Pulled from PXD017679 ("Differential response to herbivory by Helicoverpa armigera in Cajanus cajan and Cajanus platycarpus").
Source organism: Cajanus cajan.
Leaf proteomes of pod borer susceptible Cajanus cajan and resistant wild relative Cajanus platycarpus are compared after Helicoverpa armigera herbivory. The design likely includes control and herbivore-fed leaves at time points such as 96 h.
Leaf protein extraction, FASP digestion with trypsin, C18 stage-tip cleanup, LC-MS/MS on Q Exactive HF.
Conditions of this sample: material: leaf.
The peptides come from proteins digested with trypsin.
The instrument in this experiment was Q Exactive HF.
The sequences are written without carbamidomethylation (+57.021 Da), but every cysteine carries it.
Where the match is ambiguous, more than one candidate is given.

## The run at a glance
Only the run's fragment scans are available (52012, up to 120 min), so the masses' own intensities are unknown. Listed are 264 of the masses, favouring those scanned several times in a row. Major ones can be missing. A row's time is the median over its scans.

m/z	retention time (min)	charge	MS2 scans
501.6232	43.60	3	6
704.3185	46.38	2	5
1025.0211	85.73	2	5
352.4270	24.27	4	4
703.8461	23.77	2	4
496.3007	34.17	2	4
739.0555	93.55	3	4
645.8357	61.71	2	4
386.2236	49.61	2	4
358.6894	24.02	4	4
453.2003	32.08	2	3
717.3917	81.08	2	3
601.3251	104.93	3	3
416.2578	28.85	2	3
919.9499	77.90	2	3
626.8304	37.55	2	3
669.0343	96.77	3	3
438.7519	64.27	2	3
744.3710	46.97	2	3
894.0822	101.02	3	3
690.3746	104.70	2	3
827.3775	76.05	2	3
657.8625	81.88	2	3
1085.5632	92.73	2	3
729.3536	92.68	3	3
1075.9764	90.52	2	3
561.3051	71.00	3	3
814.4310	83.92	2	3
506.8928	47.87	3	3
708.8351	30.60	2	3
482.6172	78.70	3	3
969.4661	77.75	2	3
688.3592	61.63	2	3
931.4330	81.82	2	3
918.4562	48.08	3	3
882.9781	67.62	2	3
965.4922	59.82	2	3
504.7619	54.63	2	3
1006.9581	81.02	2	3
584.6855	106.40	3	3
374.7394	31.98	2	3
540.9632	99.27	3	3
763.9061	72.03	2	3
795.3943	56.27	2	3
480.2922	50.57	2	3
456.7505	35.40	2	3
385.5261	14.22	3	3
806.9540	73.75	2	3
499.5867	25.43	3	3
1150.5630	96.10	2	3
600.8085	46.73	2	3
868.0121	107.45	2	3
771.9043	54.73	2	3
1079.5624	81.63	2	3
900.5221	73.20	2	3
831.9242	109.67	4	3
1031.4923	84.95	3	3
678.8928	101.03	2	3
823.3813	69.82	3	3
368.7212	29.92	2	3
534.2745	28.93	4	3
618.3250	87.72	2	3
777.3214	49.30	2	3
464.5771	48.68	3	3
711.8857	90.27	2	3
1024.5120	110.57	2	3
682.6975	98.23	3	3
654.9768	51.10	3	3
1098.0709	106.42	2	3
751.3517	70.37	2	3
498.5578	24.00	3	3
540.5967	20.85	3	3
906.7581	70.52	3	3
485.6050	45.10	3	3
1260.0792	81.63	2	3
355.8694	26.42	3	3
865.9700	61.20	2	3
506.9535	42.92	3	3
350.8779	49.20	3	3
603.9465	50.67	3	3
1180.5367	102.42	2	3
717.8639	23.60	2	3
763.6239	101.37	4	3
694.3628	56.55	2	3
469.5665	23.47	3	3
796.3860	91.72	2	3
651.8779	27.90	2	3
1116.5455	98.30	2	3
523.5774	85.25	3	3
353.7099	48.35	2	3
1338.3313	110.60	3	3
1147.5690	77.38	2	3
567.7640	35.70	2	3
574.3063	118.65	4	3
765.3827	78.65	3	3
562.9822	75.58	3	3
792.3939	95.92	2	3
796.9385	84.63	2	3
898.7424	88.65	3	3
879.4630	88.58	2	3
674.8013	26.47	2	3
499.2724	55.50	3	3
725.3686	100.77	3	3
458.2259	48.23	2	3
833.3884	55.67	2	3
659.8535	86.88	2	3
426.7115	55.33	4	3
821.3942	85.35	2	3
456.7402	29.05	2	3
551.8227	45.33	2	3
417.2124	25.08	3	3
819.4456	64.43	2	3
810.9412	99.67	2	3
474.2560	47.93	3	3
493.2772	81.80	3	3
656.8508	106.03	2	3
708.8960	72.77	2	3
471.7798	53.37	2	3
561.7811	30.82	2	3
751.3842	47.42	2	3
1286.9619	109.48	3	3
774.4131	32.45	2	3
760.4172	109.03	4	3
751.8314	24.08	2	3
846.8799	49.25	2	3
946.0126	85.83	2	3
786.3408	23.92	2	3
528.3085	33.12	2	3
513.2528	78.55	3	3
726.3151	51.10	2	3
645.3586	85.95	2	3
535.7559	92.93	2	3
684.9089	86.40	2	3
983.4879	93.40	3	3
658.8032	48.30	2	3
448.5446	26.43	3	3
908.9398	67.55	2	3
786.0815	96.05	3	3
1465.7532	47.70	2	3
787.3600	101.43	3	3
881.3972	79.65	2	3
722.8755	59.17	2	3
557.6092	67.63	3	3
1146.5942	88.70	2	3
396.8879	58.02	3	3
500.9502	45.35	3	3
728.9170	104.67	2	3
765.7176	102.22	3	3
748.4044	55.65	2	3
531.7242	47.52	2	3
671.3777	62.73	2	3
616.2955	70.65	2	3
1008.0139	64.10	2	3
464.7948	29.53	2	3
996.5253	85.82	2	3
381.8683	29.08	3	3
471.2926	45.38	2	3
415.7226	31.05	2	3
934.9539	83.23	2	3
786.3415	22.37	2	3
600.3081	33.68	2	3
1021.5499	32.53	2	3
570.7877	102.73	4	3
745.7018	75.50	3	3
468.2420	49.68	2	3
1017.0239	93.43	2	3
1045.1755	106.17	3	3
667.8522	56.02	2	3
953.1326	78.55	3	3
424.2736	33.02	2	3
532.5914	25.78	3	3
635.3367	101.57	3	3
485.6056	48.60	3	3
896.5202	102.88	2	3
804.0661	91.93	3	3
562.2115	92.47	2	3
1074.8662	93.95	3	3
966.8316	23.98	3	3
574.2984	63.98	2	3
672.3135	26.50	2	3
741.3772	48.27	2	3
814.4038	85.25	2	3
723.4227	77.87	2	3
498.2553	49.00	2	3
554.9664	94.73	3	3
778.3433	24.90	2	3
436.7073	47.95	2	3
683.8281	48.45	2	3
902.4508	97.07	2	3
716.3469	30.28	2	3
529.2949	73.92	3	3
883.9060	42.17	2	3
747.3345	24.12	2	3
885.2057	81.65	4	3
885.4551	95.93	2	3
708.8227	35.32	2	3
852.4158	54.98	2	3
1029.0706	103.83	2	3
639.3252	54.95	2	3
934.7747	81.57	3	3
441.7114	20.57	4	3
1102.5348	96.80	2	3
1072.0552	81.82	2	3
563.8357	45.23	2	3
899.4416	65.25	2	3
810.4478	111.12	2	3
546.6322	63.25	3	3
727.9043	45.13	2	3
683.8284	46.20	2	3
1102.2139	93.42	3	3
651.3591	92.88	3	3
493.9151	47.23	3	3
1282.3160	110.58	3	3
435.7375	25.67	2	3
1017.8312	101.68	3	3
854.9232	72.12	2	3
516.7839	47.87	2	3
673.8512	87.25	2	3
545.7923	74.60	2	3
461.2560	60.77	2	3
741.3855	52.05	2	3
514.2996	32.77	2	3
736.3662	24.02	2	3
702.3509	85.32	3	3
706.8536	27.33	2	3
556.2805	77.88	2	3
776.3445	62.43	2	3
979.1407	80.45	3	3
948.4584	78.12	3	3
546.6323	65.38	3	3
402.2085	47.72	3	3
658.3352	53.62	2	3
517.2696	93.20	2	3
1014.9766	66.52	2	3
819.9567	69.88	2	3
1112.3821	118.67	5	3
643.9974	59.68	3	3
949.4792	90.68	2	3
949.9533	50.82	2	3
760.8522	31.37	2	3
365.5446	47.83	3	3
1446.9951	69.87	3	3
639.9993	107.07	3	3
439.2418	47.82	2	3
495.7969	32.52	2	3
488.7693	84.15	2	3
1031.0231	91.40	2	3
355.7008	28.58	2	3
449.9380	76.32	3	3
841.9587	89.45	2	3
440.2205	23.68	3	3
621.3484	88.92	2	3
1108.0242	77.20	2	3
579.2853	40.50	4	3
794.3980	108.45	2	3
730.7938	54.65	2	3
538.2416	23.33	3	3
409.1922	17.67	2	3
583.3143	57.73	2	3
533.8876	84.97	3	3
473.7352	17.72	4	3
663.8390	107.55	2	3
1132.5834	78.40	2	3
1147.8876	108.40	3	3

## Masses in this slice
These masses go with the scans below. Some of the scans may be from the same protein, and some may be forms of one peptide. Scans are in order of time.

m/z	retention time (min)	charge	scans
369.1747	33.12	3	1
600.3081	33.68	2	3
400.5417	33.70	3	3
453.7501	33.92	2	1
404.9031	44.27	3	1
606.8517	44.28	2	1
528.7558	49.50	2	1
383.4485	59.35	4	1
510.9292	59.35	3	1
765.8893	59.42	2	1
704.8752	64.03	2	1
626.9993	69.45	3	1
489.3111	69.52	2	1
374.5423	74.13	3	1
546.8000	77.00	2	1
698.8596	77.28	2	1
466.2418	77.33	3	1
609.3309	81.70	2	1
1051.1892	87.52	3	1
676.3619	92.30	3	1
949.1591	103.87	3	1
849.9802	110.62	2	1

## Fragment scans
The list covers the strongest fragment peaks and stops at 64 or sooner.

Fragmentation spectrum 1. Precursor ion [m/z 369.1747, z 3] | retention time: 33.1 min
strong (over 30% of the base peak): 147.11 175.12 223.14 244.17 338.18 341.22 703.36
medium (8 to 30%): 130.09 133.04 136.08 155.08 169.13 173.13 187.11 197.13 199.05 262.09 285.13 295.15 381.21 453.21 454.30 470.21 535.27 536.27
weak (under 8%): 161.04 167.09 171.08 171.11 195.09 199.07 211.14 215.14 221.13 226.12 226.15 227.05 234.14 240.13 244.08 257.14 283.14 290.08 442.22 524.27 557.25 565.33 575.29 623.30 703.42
Ions assigned: y1+ at 147.11; y2+ at 234.14; y3+ at 381.21; y5+ at 575.29; y7+ at 703.36; b2+ at 290.08; y1-NH3+ at 130.09; a1+ at 133.04; a2+ at 262.09
Possible peptides:
* CELGAGHFSK - probable

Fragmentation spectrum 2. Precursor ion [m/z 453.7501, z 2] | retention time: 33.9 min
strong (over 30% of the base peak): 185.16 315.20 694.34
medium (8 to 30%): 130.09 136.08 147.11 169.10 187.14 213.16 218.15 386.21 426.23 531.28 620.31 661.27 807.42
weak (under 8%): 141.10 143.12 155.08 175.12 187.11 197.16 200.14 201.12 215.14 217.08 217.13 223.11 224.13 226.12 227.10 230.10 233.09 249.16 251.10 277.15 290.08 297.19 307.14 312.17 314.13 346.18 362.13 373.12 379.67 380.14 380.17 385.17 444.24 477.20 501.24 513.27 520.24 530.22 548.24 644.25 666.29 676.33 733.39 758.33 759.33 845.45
Ions assigned: y1+ at 147.11; y2+ at 218.15; y3+ at 315.20; y4+ at 444.24; y5+ at 531.28; y6+ at 694.34; y7+ at 807.42; b2+ at 213.16; y1-NH3+ at 130.09; y2-H2O+ at 200.14; y2-NH3+ at 201.12; y3-H2O+ at 297.19; y4-H2O+ at 426.23; y5-H2O+ at 513.27; y6-H2O+ at 676.33; a2+ at 185.16; internal-PA-CO at 141.10; internal-PA at 169.10; internal-SE at 217.08; internal-YS-CO at 223.11; internal-EP at 227.10; internal-YS-H2O at 233.09; internal-LY-CO at 249.16; internal-YS at 251.10; internal-LY at 277.15; internal-SEP at 314.13; internal-YSE-H2O at 362.13; internal-YSE at 380.14; internal-SEPA at 385.17; internal-YSEP at 477.20; imm. Y at 136.08
Possible peptides:
* VLYSEPAK - secure
Probable second peptide in the scan: FPCDGPGR [z=2] - y1+ at 175.12; y4+ at 386.21; y5+ at 501.24; y6+ at 661.27; y7+ at 758.33

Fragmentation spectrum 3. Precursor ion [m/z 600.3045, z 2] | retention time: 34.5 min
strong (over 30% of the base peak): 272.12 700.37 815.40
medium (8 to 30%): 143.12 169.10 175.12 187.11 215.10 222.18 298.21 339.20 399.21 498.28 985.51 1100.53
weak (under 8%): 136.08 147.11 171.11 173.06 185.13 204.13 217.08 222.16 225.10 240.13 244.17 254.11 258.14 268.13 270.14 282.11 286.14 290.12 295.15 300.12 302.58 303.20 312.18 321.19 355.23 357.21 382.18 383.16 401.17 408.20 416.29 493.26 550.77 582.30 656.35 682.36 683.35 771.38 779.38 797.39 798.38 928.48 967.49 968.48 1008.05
Ions assigned: y1+ at 175.12; y2+ at 312.18; y3+ at 399.21; y4+ at 498.28; y6+ at 700.37; y7+ at 815.40; y7++ at 408.20; y8+ at 928.48; y9+ at 985.51; y9++ at 493.26; y10+ at 1100.53; y10++ at 550.77; b2+ at 215.10; b3+ at 272.12; y2-NH3+ at 295.15; y3-NH3+ at 382.18; y5-NH3+ at 582.30; y6-H2O+ at 682.36; y6-NH3+ at 683.35; y7-H2O+ at 797.39; y7-NH3+ at 798.38; y9-H2O+ at 967.49; y9-NH3+ at 968.48; b3-H2O+ at 254.11; a2+ at 187.11; internal-GI-CO at 143.12; internal-GI at 171.11; internal-DG at 173.06; internal-DT at 217.08; internal-SH at 225.10; internal-DGI at 286.14; internal-DGID at 401.17
Possible peptides:
* VDGIDTTVSHR - secure

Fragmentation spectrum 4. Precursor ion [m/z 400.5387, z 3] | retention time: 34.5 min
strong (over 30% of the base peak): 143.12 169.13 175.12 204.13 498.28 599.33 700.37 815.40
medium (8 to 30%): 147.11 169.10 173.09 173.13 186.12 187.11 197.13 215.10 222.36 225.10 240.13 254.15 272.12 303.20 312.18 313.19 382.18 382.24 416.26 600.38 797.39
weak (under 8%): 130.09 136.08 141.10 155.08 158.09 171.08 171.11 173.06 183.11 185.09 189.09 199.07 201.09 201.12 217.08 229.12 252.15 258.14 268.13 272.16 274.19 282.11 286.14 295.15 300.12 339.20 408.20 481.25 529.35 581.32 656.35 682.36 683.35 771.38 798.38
The same neutral mass as scan 3, at another charge and at about the same time. Shared peaks include scan 3's b2+, b3+, y1+, y2+, y4+, y6+, y7+ and y7++.
Ions assigned: y1+ at 175.12; y2+ at 312.18; y4+ at 498.28; y5+ at 599.33; y6+ at 700.37; y7+ at 815.40; y7++ at 408.20; b2+ at 215.10; b3+ at 272.12; y1-NH3+ at 158.09; y2-NH3+ at 295.15; y3-NH3+ at 382.18; y4-NH3+ at 481.25; y5-H2O+ at 581.32; y6-H2O+ at 682.36; y6-NH3+ at 683.35; y7-H2O+ at 797.39; y7-NH3+ at 798.38; a2+ at 187.11; internal-GI-CO at 143.12; internal-GI at 171.11; internal-DG at 173.06; internal-TV-CO at 173.13; internal-TV-H2O at 183.11; internal-DT-CO at 189.09; internal-DT-H2O at 199.07; internal-TV at 201.12; internal-DT at 217.08; internal-SH at 225.10; internal-ID at 229.12; internal-DGI at 286.14
Possible peptides:
* VDGIDTTVSHR - secure

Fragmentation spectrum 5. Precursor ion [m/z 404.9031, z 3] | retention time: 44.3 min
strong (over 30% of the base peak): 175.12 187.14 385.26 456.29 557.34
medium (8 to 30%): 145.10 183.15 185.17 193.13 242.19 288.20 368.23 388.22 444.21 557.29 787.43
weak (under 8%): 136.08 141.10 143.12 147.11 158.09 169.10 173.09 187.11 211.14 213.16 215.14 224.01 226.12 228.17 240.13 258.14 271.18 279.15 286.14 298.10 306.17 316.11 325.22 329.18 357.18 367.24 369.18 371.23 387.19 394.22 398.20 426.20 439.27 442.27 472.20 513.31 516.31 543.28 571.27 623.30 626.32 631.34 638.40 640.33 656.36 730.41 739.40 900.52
Ions assigned: y1+ at 175.12; y2+ at 288.20; y3+ at 385.26; y3++ at 193.13; y4+ at 456.29; y5+ at 557.34; b2+ at 242.19; b3+ at 371.23; b4+ at 442.27; b5+ at 557.29; b5++ at 279.15; b6+ at 656.36; y1-NH3+ at 158.09; y2-NH3+ at 271.18; y3-H2O+ at 367.24; y3-NH3+ at 368.23; y4-NH3+ at 439.27; y6-H2O+ at 638.40; b7-H2O+ at 739.40; internal-AP-CO at 141.10; internal-TA-CO at 145.10; internal-AP at 169.10; internal-TA at 173.09; internal-PL-CO at 183.15; internal-PL at 211.14; internal-KE-H2O at 240.13; internal-KE at 258.14; internal-ADV at 286.14; internal-EAD-H2O at 298.10; internal-EAD at 316.11; internal-KEA at 329.18; internal-ADVT at 387.19; internal-KEAD at 444.21
Possible peptides:
* IKEADVTAPLR - secure

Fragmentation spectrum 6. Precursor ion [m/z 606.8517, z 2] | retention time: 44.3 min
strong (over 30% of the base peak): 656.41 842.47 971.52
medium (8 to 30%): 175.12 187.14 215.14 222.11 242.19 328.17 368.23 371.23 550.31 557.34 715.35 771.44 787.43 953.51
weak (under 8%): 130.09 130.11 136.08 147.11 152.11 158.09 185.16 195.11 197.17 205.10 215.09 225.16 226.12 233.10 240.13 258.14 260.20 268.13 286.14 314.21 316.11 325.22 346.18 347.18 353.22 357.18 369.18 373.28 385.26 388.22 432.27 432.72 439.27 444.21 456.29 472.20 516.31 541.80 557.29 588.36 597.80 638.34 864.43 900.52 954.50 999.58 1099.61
The same neutral mass as scan 5, in a different charge state and at about the same time. The peaks in common include scan 5's b2+, b3+, b5+, y1+, y3+, y4+ and y5+.
Ions assigned: y1+ at 175.12; y3+ at 385.26; y4+ at 456.29; y5+ at 557.34; y6+ at 656.41; y7+ at 771.44; y8+ at 842.47; y9+ at 971.52; y10+ at 1099.61; y10++ at 550.31; b2+ at 242.19; b3+ at 371.23; b5+ at 557.29; y1-NH3+ at 158.09; y3-NH3+ at 368.23; y4-NH3+ at 439.27; y9-H2O+ at 953.51; y10-NH3++ at 541.80; b2-NH3+ at 225.16; b3-H2O+ at 353.22; internal-KE-H2O at 240.13; internal-KE at 258.14; internal-ADV at 286.14; internal-EAD at 316.11; internal-KEAD at 444.21
Possible peptides:
* IKEADVTAPLR - secure

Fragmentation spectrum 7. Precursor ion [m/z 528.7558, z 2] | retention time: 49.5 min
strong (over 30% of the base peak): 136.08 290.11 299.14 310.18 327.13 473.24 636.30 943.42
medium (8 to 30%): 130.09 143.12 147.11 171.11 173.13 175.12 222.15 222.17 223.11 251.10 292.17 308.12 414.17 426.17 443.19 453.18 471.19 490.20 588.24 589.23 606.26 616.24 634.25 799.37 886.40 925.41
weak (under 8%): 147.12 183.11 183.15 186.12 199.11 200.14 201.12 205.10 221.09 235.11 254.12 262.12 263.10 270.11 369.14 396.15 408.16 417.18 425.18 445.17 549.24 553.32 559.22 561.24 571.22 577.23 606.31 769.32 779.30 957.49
Ions assigned: y1+ at 147.11; y2+ at 310.18; y3+ at 473.24; y4+ at 636.30; y5+ at 799.37; y6+ at 886.40; y7+ at 943.42; b2+ at 171.11; y1-NH3+ at 130.09; y2-H2O+ at 292.17; y7-H2O+ at 925.41; a2+ at 143.12; internal-SY-CO at 223.11; internal-SY at 251.10; internal-GSY-H2O at 290.11; internal-YY-CO at 299.14; internal-GSY at 308.12; internal-YY at 327.13; internal-SYY-H2O at 396.15; internal-SYY at 414.17; internal-GSYY at 471.19; internal-YYY at 490.20; internal-SYYY at 577.23; imm. Y at 136.08
Possible peptides:
* IGSYYYYK - secure

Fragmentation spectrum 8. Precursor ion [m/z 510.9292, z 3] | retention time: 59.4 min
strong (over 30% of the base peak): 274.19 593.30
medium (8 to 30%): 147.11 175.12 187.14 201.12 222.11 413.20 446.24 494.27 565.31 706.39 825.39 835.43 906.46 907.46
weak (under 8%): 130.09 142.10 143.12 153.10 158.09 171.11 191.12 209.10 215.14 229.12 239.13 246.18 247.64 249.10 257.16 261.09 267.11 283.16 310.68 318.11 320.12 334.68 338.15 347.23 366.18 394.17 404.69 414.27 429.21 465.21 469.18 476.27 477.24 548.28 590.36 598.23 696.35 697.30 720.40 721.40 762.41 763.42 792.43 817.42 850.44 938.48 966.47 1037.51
Ions assigned: y1+ at 175.12; y2+ at 274.19; y4+ at 446.24; y5+ at 593.30; y6+ at 706.39; y7+ at 835.43; y8+ at 966.47; y9+ at 1037.51; b4+ at 494.27; b4++ at 247.64; b5+ at 565.31; b5++ at 283.16; b6+ at 696.35; b7+ at 825.39; b7++ at 413.20; b8+ at 938.48; y1-NH3+ at 158.09; y2-NH3+ at 257.16; y4-NH3+ at 429.21; y7-H2O+ at 817.42; b4-NH3+ at 477.24; b4-NH3++ at 239.13; b5-NH3+ at 548.28; b7-NH3++ at 404.69; internal-VE-CO at 201.12; internal-HA at 209.10; internal-VE at 229.12; internal-EH-H2O at 249.10; internal-ME at 261.09; internal-EH at 267.11; internal-FGD at 320.12; internal-EHA at 338.15; internal-VEH at 366.18; internal-EHAM at 469.18
Possible peptides:
* KVEHAMELFGDVR - secure

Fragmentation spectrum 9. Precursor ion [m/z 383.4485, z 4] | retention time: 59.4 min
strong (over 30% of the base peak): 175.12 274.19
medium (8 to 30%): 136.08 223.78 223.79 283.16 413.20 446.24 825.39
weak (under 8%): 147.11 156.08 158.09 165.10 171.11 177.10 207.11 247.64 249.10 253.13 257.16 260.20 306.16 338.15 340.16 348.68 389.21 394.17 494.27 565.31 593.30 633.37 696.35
The same neutral mass as scan 8, at another charge and at about the same time. Recurring here: scan 8's b5++, b6+, b7+, b7++, y1+, y2+, y4+ and y5+.
Ions assigned: y1+ at 175.12; y2+ at 274.19; y3+ at 389.21; y4+ at 446.24; y5+ at 593.30; b4+ at 494.27; b4++ at 247.64; b5+ at 565.31; b5++ at 283.16; b6+ at 696.35; b6++ at 348.68; b7+ at 825.39; b7++ at 413.20; y1-NH3+ at 158.09; y2-NH3+ at 257.16; b6-NH3++ at 340.16; internal-EHA at 338.15
Possible peptides:
* KVEHAMELFGDVR - secure

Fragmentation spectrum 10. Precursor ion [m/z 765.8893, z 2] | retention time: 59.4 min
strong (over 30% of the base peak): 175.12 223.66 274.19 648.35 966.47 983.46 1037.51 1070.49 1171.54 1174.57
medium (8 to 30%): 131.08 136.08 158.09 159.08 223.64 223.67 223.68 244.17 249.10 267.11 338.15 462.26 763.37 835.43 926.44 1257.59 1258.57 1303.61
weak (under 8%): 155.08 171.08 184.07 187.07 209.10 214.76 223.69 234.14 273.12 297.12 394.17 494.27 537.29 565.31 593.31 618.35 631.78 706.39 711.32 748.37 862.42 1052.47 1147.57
Same neutral mass as scan 9, in a different charge state and at about the same time. The peaks in common include scan 9's b4+, b5+, y1+, y2+ and y5+.
Ions assigned: y1+ at 175.12; y2+ at 274.19; y5+ at 593.31; y6+ at 706.39; y7+ at 835.43; y8+ at 966.47; y9+ at 1037.51; y10+ at 1174.57; y11+ at 1303.61; b4+ at 494.27; b5+ at 565.31; b11+ at 1257.59; y1-NH3+ at 158.09; internal-EHA at 338.15
Possible peptides:
* KVEHAMELFGDVR - secure
Probable second peptide in the scan: SANSTSGYDWSSIR [z=2] - b2+ at 159.08; b3+ at 273.12; y4+ at 462.26; y5+ at 648.35; y6+ at 763.37; y7+ at 926.44; y8+ at 983.46; y9+ at 1070.49; y10+ at 1171.54; y11+ at 1258.57

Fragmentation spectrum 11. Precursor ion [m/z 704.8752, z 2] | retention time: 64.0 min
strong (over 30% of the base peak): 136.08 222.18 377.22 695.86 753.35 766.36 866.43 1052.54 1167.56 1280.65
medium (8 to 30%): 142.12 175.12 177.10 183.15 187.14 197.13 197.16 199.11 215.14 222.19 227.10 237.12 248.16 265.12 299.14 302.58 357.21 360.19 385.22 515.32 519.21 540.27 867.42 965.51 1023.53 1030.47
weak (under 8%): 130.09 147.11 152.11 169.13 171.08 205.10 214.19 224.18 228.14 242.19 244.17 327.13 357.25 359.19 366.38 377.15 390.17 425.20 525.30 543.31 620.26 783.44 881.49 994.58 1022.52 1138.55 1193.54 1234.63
Ions assigned: y1+ at 175.12; y3+ at 377.22; y7+ at 753.35; y8+ at 866.43; y9+ at 965.51; y10+ at 1052.54; y11+ at 1167.56; y12+ at 1280.65; b2+ at 242.19; b3+ at 357.21; b5+ at 543.31; b12+ at 1234.63; y3-NH3+ at 360.19; b2-H2O+ at 224.18; b5-H2O+ at 525.30; a2+ at 214.19; a5+ at 515.32; p-H2O++ at 695.86; internal-GF-CO at 177.10; internal-GF at 205.10; internal-LGG at 228.14; internal-GGFD at 377.15
Possible peptides:
* KIDSVLGGFDTTR - secure

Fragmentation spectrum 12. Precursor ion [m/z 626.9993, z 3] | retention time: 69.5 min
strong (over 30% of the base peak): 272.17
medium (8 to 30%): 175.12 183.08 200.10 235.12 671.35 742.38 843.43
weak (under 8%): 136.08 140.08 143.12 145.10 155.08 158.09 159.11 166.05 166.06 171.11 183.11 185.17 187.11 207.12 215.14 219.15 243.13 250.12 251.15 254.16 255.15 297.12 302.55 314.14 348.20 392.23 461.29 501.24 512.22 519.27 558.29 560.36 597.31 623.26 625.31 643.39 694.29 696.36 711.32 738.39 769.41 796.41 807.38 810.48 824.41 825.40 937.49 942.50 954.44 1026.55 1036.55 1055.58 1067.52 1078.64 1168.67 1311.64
Ions assigned: y1+ at 175.12; y2+ at 272.17; y4+ at 501.24; y6+ at 671.35; y7+ at 742.38; y8+ at 843.43; y9+ at 942.50; y10+ at 1055.58; y11+ at 1168.67; b2+ at 200.10; b3+ at 314.14; b6+ at 711.32; b7+ at 824.41; b8+ at 937.49; b9+ at 1036.55; y1-NH3+ at 158.09; y2-H2O+ at 254.16; y2-NH3+ at 255.15; b2-NH3+ at 183.08; b3-NH3+ at 297.12; b6-NH3+ at 694.29; b7-NH3+ at 807.38; a7+ at 796.41; internal-GL-CO at 143.12; internal-GL at 171.11; internal-PH-CO at 207.12; internal-PH at 235.12; internal-HI at 251.15; internal-PHI at 348.20; internal-PHIL at 461.29; internal-NYPH at 512.22; internal-PHILV at 560.36; imm. Y at 136.08
Possible peptides:
* AQNYPHILVTAGLNDPR - secure

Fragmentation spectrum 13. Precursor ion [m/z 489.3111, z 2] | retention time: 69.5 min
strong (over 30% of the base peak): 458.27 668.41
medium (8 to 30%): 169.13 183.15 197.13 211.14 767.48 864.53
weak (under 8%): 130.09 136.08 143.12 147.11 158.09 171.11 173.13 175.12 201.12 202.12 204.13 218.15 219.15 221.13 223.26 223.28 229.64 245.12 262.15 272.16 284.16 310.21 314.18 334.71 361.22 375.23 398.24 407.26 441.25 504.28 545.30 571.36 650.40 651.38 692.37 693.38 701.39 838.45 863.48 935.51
Ions assigned: y1+ at 175.12; y2+ at 262.15; y3+ at 361.22; y4+ at 458.27; y4++ at 229.64; y5+ at 571.36; y6+ at 668.41; y6++ at 334.71; y7+ at 767.48; y8+ at 864.53; b2+ at 211.14; b3+ at 310.21; b4+ at 407.26; y1-NH3+ at 158.09; y2-NH3+ at 245.12; y4-NH3+ at 441.25; y4-NH3++ at 221.13; y6-H2O+ at 650.40; y6-NH3+ at 651.38; y7-H2O++ at 375.23; a2+ at 183.15; internal-PV-CO at 169.13; internal-PV at 197.13; internal-PVS at 284.16
Possible peptides:
* IPVPIPVSR - secure

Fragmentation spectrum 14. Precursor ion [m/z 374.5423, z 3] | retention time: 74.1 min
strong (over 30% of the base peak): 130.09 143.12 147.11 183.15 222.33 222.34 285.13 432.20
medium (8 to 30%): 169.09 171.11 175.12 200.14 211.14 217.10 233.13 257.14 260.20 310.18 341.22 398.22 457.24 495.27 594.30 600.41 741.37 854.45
Ions assigned: y1+ at 147.11; y2+ at 310.18; y3+ at 457.24; y4+ at 594.30; y5+ at 741.37; y6+ at 854.45; b2+ at 171.11; y1-NH3+ at 130.09; a2+ at 143.12; internal-LFH at 398.22; internal-FHF at 432.20; internal-PLFH at 495.27
Possible peptides:
* AVPLFHFYK - secure

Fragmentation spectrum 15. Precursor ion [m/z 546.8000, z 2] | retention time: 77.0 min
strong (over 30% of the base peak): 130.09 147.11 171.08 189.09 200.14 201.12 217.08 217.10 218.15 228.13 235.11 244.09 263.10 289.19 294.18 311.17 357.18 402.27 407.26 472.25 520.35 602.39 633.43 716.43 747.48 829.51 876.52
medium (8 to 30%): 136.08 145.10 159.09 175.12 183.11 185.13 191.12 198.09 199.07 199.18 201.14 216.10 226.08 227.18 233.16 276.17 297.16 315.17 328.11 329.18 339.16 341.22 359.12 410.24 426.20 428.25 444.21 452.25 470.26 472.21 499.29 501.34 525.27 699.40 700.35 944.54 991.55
Ions assigned: y1+ at 147.11; y2+ at 294.18; y3+ at 407.26; y4+ at 520.35; y5+ at 633.43; y6+ at 747.48; y7+ at 876.52; y8+ at 991.55; b2+ at 217.08; y1-NH3+ at 130.09; y2-H2O+ at 276.17; b2-H2O+ at 199.07; b3-H2O+ at 328.11; a2+ at 189.09; internal-ENI-H2O at 339.16; internal-NIL at 341.22; internal-ENI at 357.18; internal-DEN at 359.12; internal-ENIL at 470.26; internal-DENI at 472.21
Possible peptides:
* TDENILLFK - secure

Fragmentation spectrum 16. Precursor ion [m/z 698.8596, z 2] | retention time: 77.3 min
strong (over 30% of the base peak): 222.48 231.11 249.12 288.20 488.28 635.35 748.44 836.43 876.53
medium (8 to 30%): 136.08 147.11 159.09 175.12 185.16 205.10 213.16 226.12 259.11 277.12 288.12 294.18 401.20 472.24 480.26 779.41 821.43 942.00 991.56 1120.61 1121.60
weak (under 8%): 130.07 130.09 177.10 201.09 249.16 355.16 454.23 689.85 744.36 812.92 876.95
Ions assigned: y1+ at 175.12; y2+ at 288.20; y4+ at 488.28; y5+ at 635.35; y6+ at 748.44; y7+ at 876.53; y8+ at 991.56; y9+ at 1120.61; b2+ at 277.12; b2-H2O+ at 259.11; b6-H2O+ at 744.36; a2+ at 249.12; p-H2O++ at 689.85; internal-AE at 201.09
Possible peptides:
* EFEDKLFAEIR - secure

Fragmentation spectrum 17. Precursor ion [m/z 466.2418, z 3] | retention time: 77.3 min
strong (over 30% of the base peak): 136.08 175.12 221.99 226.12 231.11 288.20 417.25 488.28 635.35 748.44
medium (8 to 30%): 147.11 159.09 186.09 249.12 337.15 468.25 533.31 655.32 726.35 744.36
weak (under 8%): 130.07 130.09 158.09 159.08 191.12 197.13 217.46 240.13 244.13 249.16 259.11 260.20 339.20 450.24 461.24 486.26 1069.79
The same neutral mass as scan 16, in a different charge state and at about the same time. Shared peaks include scan 16's y1+, y2+, y4+, y5+ and y6+.
Ions assigned: y1+ at 175.12; y2+ at 288.20; y3+ at 417.25; y4+ at 488.28; y5+ at 635.35; y6+ at 748.44; y1-NH3+ at 158.09; b2-H2O+ at 259.11; b6-H2O+ at 744.36; a2+ at 249.12; internal-DK at 244.13; internal-LFAE at 461.24; internal-EDKL at 486.26
Possible peptides:
* EFEDKLFAEIR - secure

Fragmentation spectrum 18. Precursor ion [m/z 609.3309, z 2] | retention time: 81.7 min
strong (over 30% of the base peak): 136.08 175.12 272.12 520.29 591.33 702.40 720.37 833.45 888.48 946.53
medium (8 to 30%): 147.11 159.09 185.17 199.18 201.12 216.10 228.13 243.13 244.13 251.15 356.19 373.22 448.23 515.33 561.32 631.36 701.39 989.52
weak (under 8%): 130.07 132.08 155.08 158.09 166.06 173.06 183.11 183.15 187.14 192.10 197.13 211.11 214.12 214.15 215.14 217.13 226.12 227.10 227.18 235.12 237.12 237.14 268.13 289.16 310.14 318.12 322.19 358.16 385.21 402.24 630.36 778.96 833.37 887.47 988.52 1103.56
Ions assigned: y1+ at 175.12; y3+ at 373.22; y4+ at 520.29; y5+ at 591.33; y6+ at 720.37; y7+ at 833.45; y8+ at 946.53; b2+ at 173.06; b3+ at 272.12; b4+ at 385.21; y1-NH3+ at 158.09; y3-NH3+ at 356.19; a3+ at 244.13; internal-LL-CO at 199.18; internal-LE-CO at 215.14; internal-LL at 227.18; internal-LE at 243.13
Possible peptides:
* DGVLLEAFPTR - secure

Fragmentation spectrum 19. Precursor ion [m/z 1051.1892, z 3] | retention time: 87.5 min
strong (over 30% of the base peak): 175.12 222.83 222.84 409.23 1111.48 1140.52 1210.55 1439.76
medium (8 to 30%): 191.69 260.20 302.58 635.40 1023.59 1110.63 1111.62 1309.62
Ions assigned: y1+ at 175.12; y3+ at 409.23; y5+ at 635.40; y9+ at 1023.59; y10+ at 1110.63; y13+ at 1439.76; b9+ at 1111.48; b10+ at 1210.55; b11+ at 1309.62; y10+ 13C at 1111.62
Possible peptides:
* RSDQFFNSEVVACAVNNTSSTTVLIPHR selected as M+2 - probable

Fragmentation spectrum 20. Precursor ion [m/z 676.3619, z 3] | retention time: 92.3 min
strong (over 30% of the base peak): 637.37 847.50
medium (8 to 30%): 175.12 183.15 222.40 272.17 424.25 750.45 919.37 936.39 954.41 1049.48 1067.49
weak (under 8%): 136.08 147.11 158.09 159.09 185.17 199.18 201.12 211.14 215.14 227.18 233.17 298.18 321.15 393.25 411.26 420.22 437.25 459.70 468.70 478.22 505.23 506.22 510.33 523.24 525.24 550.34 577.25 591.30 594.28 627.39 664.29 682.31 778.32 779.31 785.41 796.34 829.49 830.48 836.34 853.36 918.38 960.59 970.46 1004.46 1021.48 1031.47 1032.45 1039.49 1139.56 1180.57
Ions assigned: y1+ at 175.12; y3+ at 437.25; y4+ at 550.34; y5+ at 637.37; y6+ at 750.45; y7+ at 847.50; y7++ at 424.25; y8+ at 960.59; b4+ at 523.24; b5+ at 594.28; b7+ at 796.34; b8+ at 853.36; b9+ at 954.41; b10+ at 1067.49; b11+ at 1180.57; y1-NH3+ at 158.09; y2-NH3+ at 321.15; y3-NH3+ at 420.22; y7-H2O+ at 829.49; y7-NH3+ at 830.48; b4-H2O+ at 505.23; b4-NH3+ at 506.22; b5-NH3+ at 577.25; b7-H2O+ at 778.32; b7-NH3+ at 779.31; b8-NH3+ at 836.34; b9-H2O+ at 936.39; b9-H2O++ at 468.70; b10-H2O+ at 1049.48; b10-H2O++ at 525.24; a10+ at 1039.49; internal-IP-CO at 183.15; internal-LI-CO at 199.18; internal-IS at 201.12; internal-IP at 211.14; internal-TL at 215.14; internal-LI at 227.18; internal-PIS at 298.18; internal-IPIS at 411.26; internal-PISIV at 510.33; imm. Y at 136.08; imm. W at 159.09
Possible peptides:
* QWAHASDGTLIPISIVYR - secure

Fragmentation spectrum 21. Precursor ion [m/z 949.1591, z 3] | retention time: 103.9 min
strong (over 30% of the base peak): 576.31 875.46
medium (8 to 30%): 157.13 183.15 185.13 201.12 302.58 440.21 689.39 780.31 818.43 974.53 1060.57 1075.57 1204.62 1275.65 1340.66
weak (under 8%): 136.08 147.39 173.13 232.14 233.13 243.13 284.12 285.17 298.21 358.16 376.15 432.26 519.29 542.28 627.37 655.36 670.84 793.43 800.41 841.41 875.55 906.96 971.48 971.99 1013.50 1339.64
Ions assigned: y2+ at 232.14; y4+ at 432.26; y5+ at 519.29; y6+ at 576.31; y7+ at 689.39; y8+ at 818.43; y9+ at 875.46; y10+ at 974.53; y11+ at 1075.57; y12+ at 1204.62; y13+ at 1275.65; b2+ at 185.13; b3+ at 298.21; b5+ at 542.28; b6+ at 655.36; b9+ at 1060.57; a2+ at 157.13; a6+ at 627.37; internal-TV-CO at 173.13; internal-TV at 201.12; internal-LE at 243.13; internal-LED at 358.16; internal-PLND at 440.21; imm. Y at 136.08
Possible peptides:
* AILEDIKNYPLNDAAETVGEIGSSIGR - secure

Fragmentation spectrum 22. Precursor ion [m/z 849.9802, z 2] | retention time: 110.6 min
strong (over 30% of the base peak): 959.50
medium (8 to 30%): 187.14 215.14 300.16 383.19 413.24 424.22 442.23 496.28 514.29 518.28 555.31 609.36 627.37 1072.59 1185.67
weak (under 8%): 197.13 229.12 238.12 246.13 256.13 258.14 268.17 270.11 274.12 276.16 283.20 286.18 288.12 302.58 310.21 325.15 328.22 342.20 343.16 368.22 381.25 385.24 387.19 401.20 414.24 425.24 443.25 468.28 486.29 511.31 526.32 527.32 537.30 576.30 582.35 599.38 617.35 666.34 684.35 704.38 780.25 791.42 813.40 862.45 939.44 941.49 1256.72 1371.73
Ions assigned: y2+ at 276.16; y4+ at 518.28; y5+ at 617.35; y6+ at 704.38; y7+ at 791.42; y8+ at 862.45; y9+ at 959.50; y10+ at 1072.59; y11+ at 1185.67; y12+ at 1256.72; y13+ at 1371.73; b2+ at 215.14; b3+ at 328.22; b4+ at 443.25; b5+ at 514.29; b6+ at 627.37; y2-H2O+ at 258.14; y3-H2O+ at 387.19; y9-H2O+ at 941.49; b2-H2O+ at 197.13; b3-H2O+ at 310.21; b4-H2O+ at 425.24; b5-H2O+ at 496.28; b6-H2O+ at 609.36; a2+ at 187.14; a5+ at 486.29; a6+ at 599.38; internal-LD at 229.12; internal-PAS-H2O at 238.12; internal-PAS at 256.13; internal-LDA at 300.16; internal-LLD at 342.20; internal-PASS at 343.16; internal-LLDA at 413.24; internal-PASSV at 442.23; internal-PASSVL at 555.31
Possible peptides:
* TLLDALIPASSVLEEK - secure

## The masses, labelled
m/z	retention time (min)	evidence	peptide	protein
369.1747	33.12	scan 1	CELGAGHFSK	Prolyl endopeptidase (A0A151U831)
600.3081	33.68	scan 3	VDGIDTTVSHR	Prolyl endopeptidase (A0A151U831)
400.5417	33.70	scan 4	VDGIDTTVSHR	Prolyl endopeptidase (A0A151U831)
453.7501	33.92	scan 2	VLYSEPAK	Prolyl endopeptidase (A0A151U831)
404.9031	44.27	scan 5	IKEADVTAPLR	Prolyl endopeptidase (A0A151U831)
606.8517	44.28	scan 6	IKEADVTAPLR	Prolyl endopeptidase (A0A151U831)
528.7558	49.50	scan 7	IGSYYYYK	Prolyl endopeptidase (A0A151U831)
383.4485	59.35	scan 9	KVEHAMELFGDVR	Prolyl endopeptidase (A0A151U831)
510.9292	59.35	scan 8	KVEHAMELFGDVR	Prolyl endopeptidase (A0A151U831)
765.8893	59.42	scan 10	KVEHAMELFGDVR	Prolyl endopeptidase (A0A151U831)
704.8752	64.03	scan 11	KIDSVLGGFDTTR	Prolyl endopeptidase (A0A151U831)
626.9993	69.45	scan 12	AQNYPHILVTAGLNDPR	Prolyl endopeptidase (A0A151U831)
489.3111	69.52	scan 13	IPVPIPVSR	3,4-dihydroxy-2-butanone kinase (A0A151RFB9)
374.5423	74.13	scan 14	AVPLFHFYK	Thioredoxin-like 4, chloroplastic (A0A151TDF8)
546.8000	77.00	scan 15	TDENILLFK	Prolyl endopeptidase (A0A151U831)
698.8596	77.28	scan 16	EFEDKLFAEIR	Prolyl endopeptidase (A0A151U831)
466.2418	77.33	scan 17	EFEDKLFAEIR	Prolyl endopeptidase (A0A151U831)
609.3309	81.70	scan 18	DGVLLEAFPTR	Thioredoxin-like 4, chloroplastic (A0A151TDF8)
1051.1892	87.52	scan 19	RSDQFFNSEVVACAVNNTSSTTVLIPHR selected as M+2	Prolyl endopeptidase (A0A151U831)
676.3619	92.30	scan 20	QWAHASDGTLIPISIVYR	Prolyl endopeptidase (A0A151U831)
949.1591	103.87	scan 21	AILEDIKNYPLNDAAETVGEIGSSIGR	3,4-dihydroxy-2-butanone kinase (A0A151RFB9)
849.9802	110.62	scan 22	TLLDALIPASSVLEEK	3,4-dihydroxy-2-butanone kinase (A0A151RFB9)

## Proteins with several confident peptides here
- Scans 1, 2, 3, 4, 5, 6, 7, 8, 9, 10, 11, 12, 15, 16, 17, 19 and 20: 12 peptides of Prolyl endopeptidase (KK1_008197, A0A151U831). These scans cover residues 62-74, 111-121, 124-142, 334-344, 353-380, 476-488, 494-511, 679-703 and 713-731 of its 756 residues.
- Scans 13, 21 and 22: 3 peptides of 3,4-dihydroxy-2-butanone kinase (KK1_037447, A0A151RFB9). These scans cover residues 354-362, 423-449 and 506-521 of its 592 residues.
- Scans 14 and 18: 2 peptides of Thioredoxin-like 4, chloroplastic (KK1_019696, A0A151TDF8). These scans cover residues 171-190 of its 212 residues.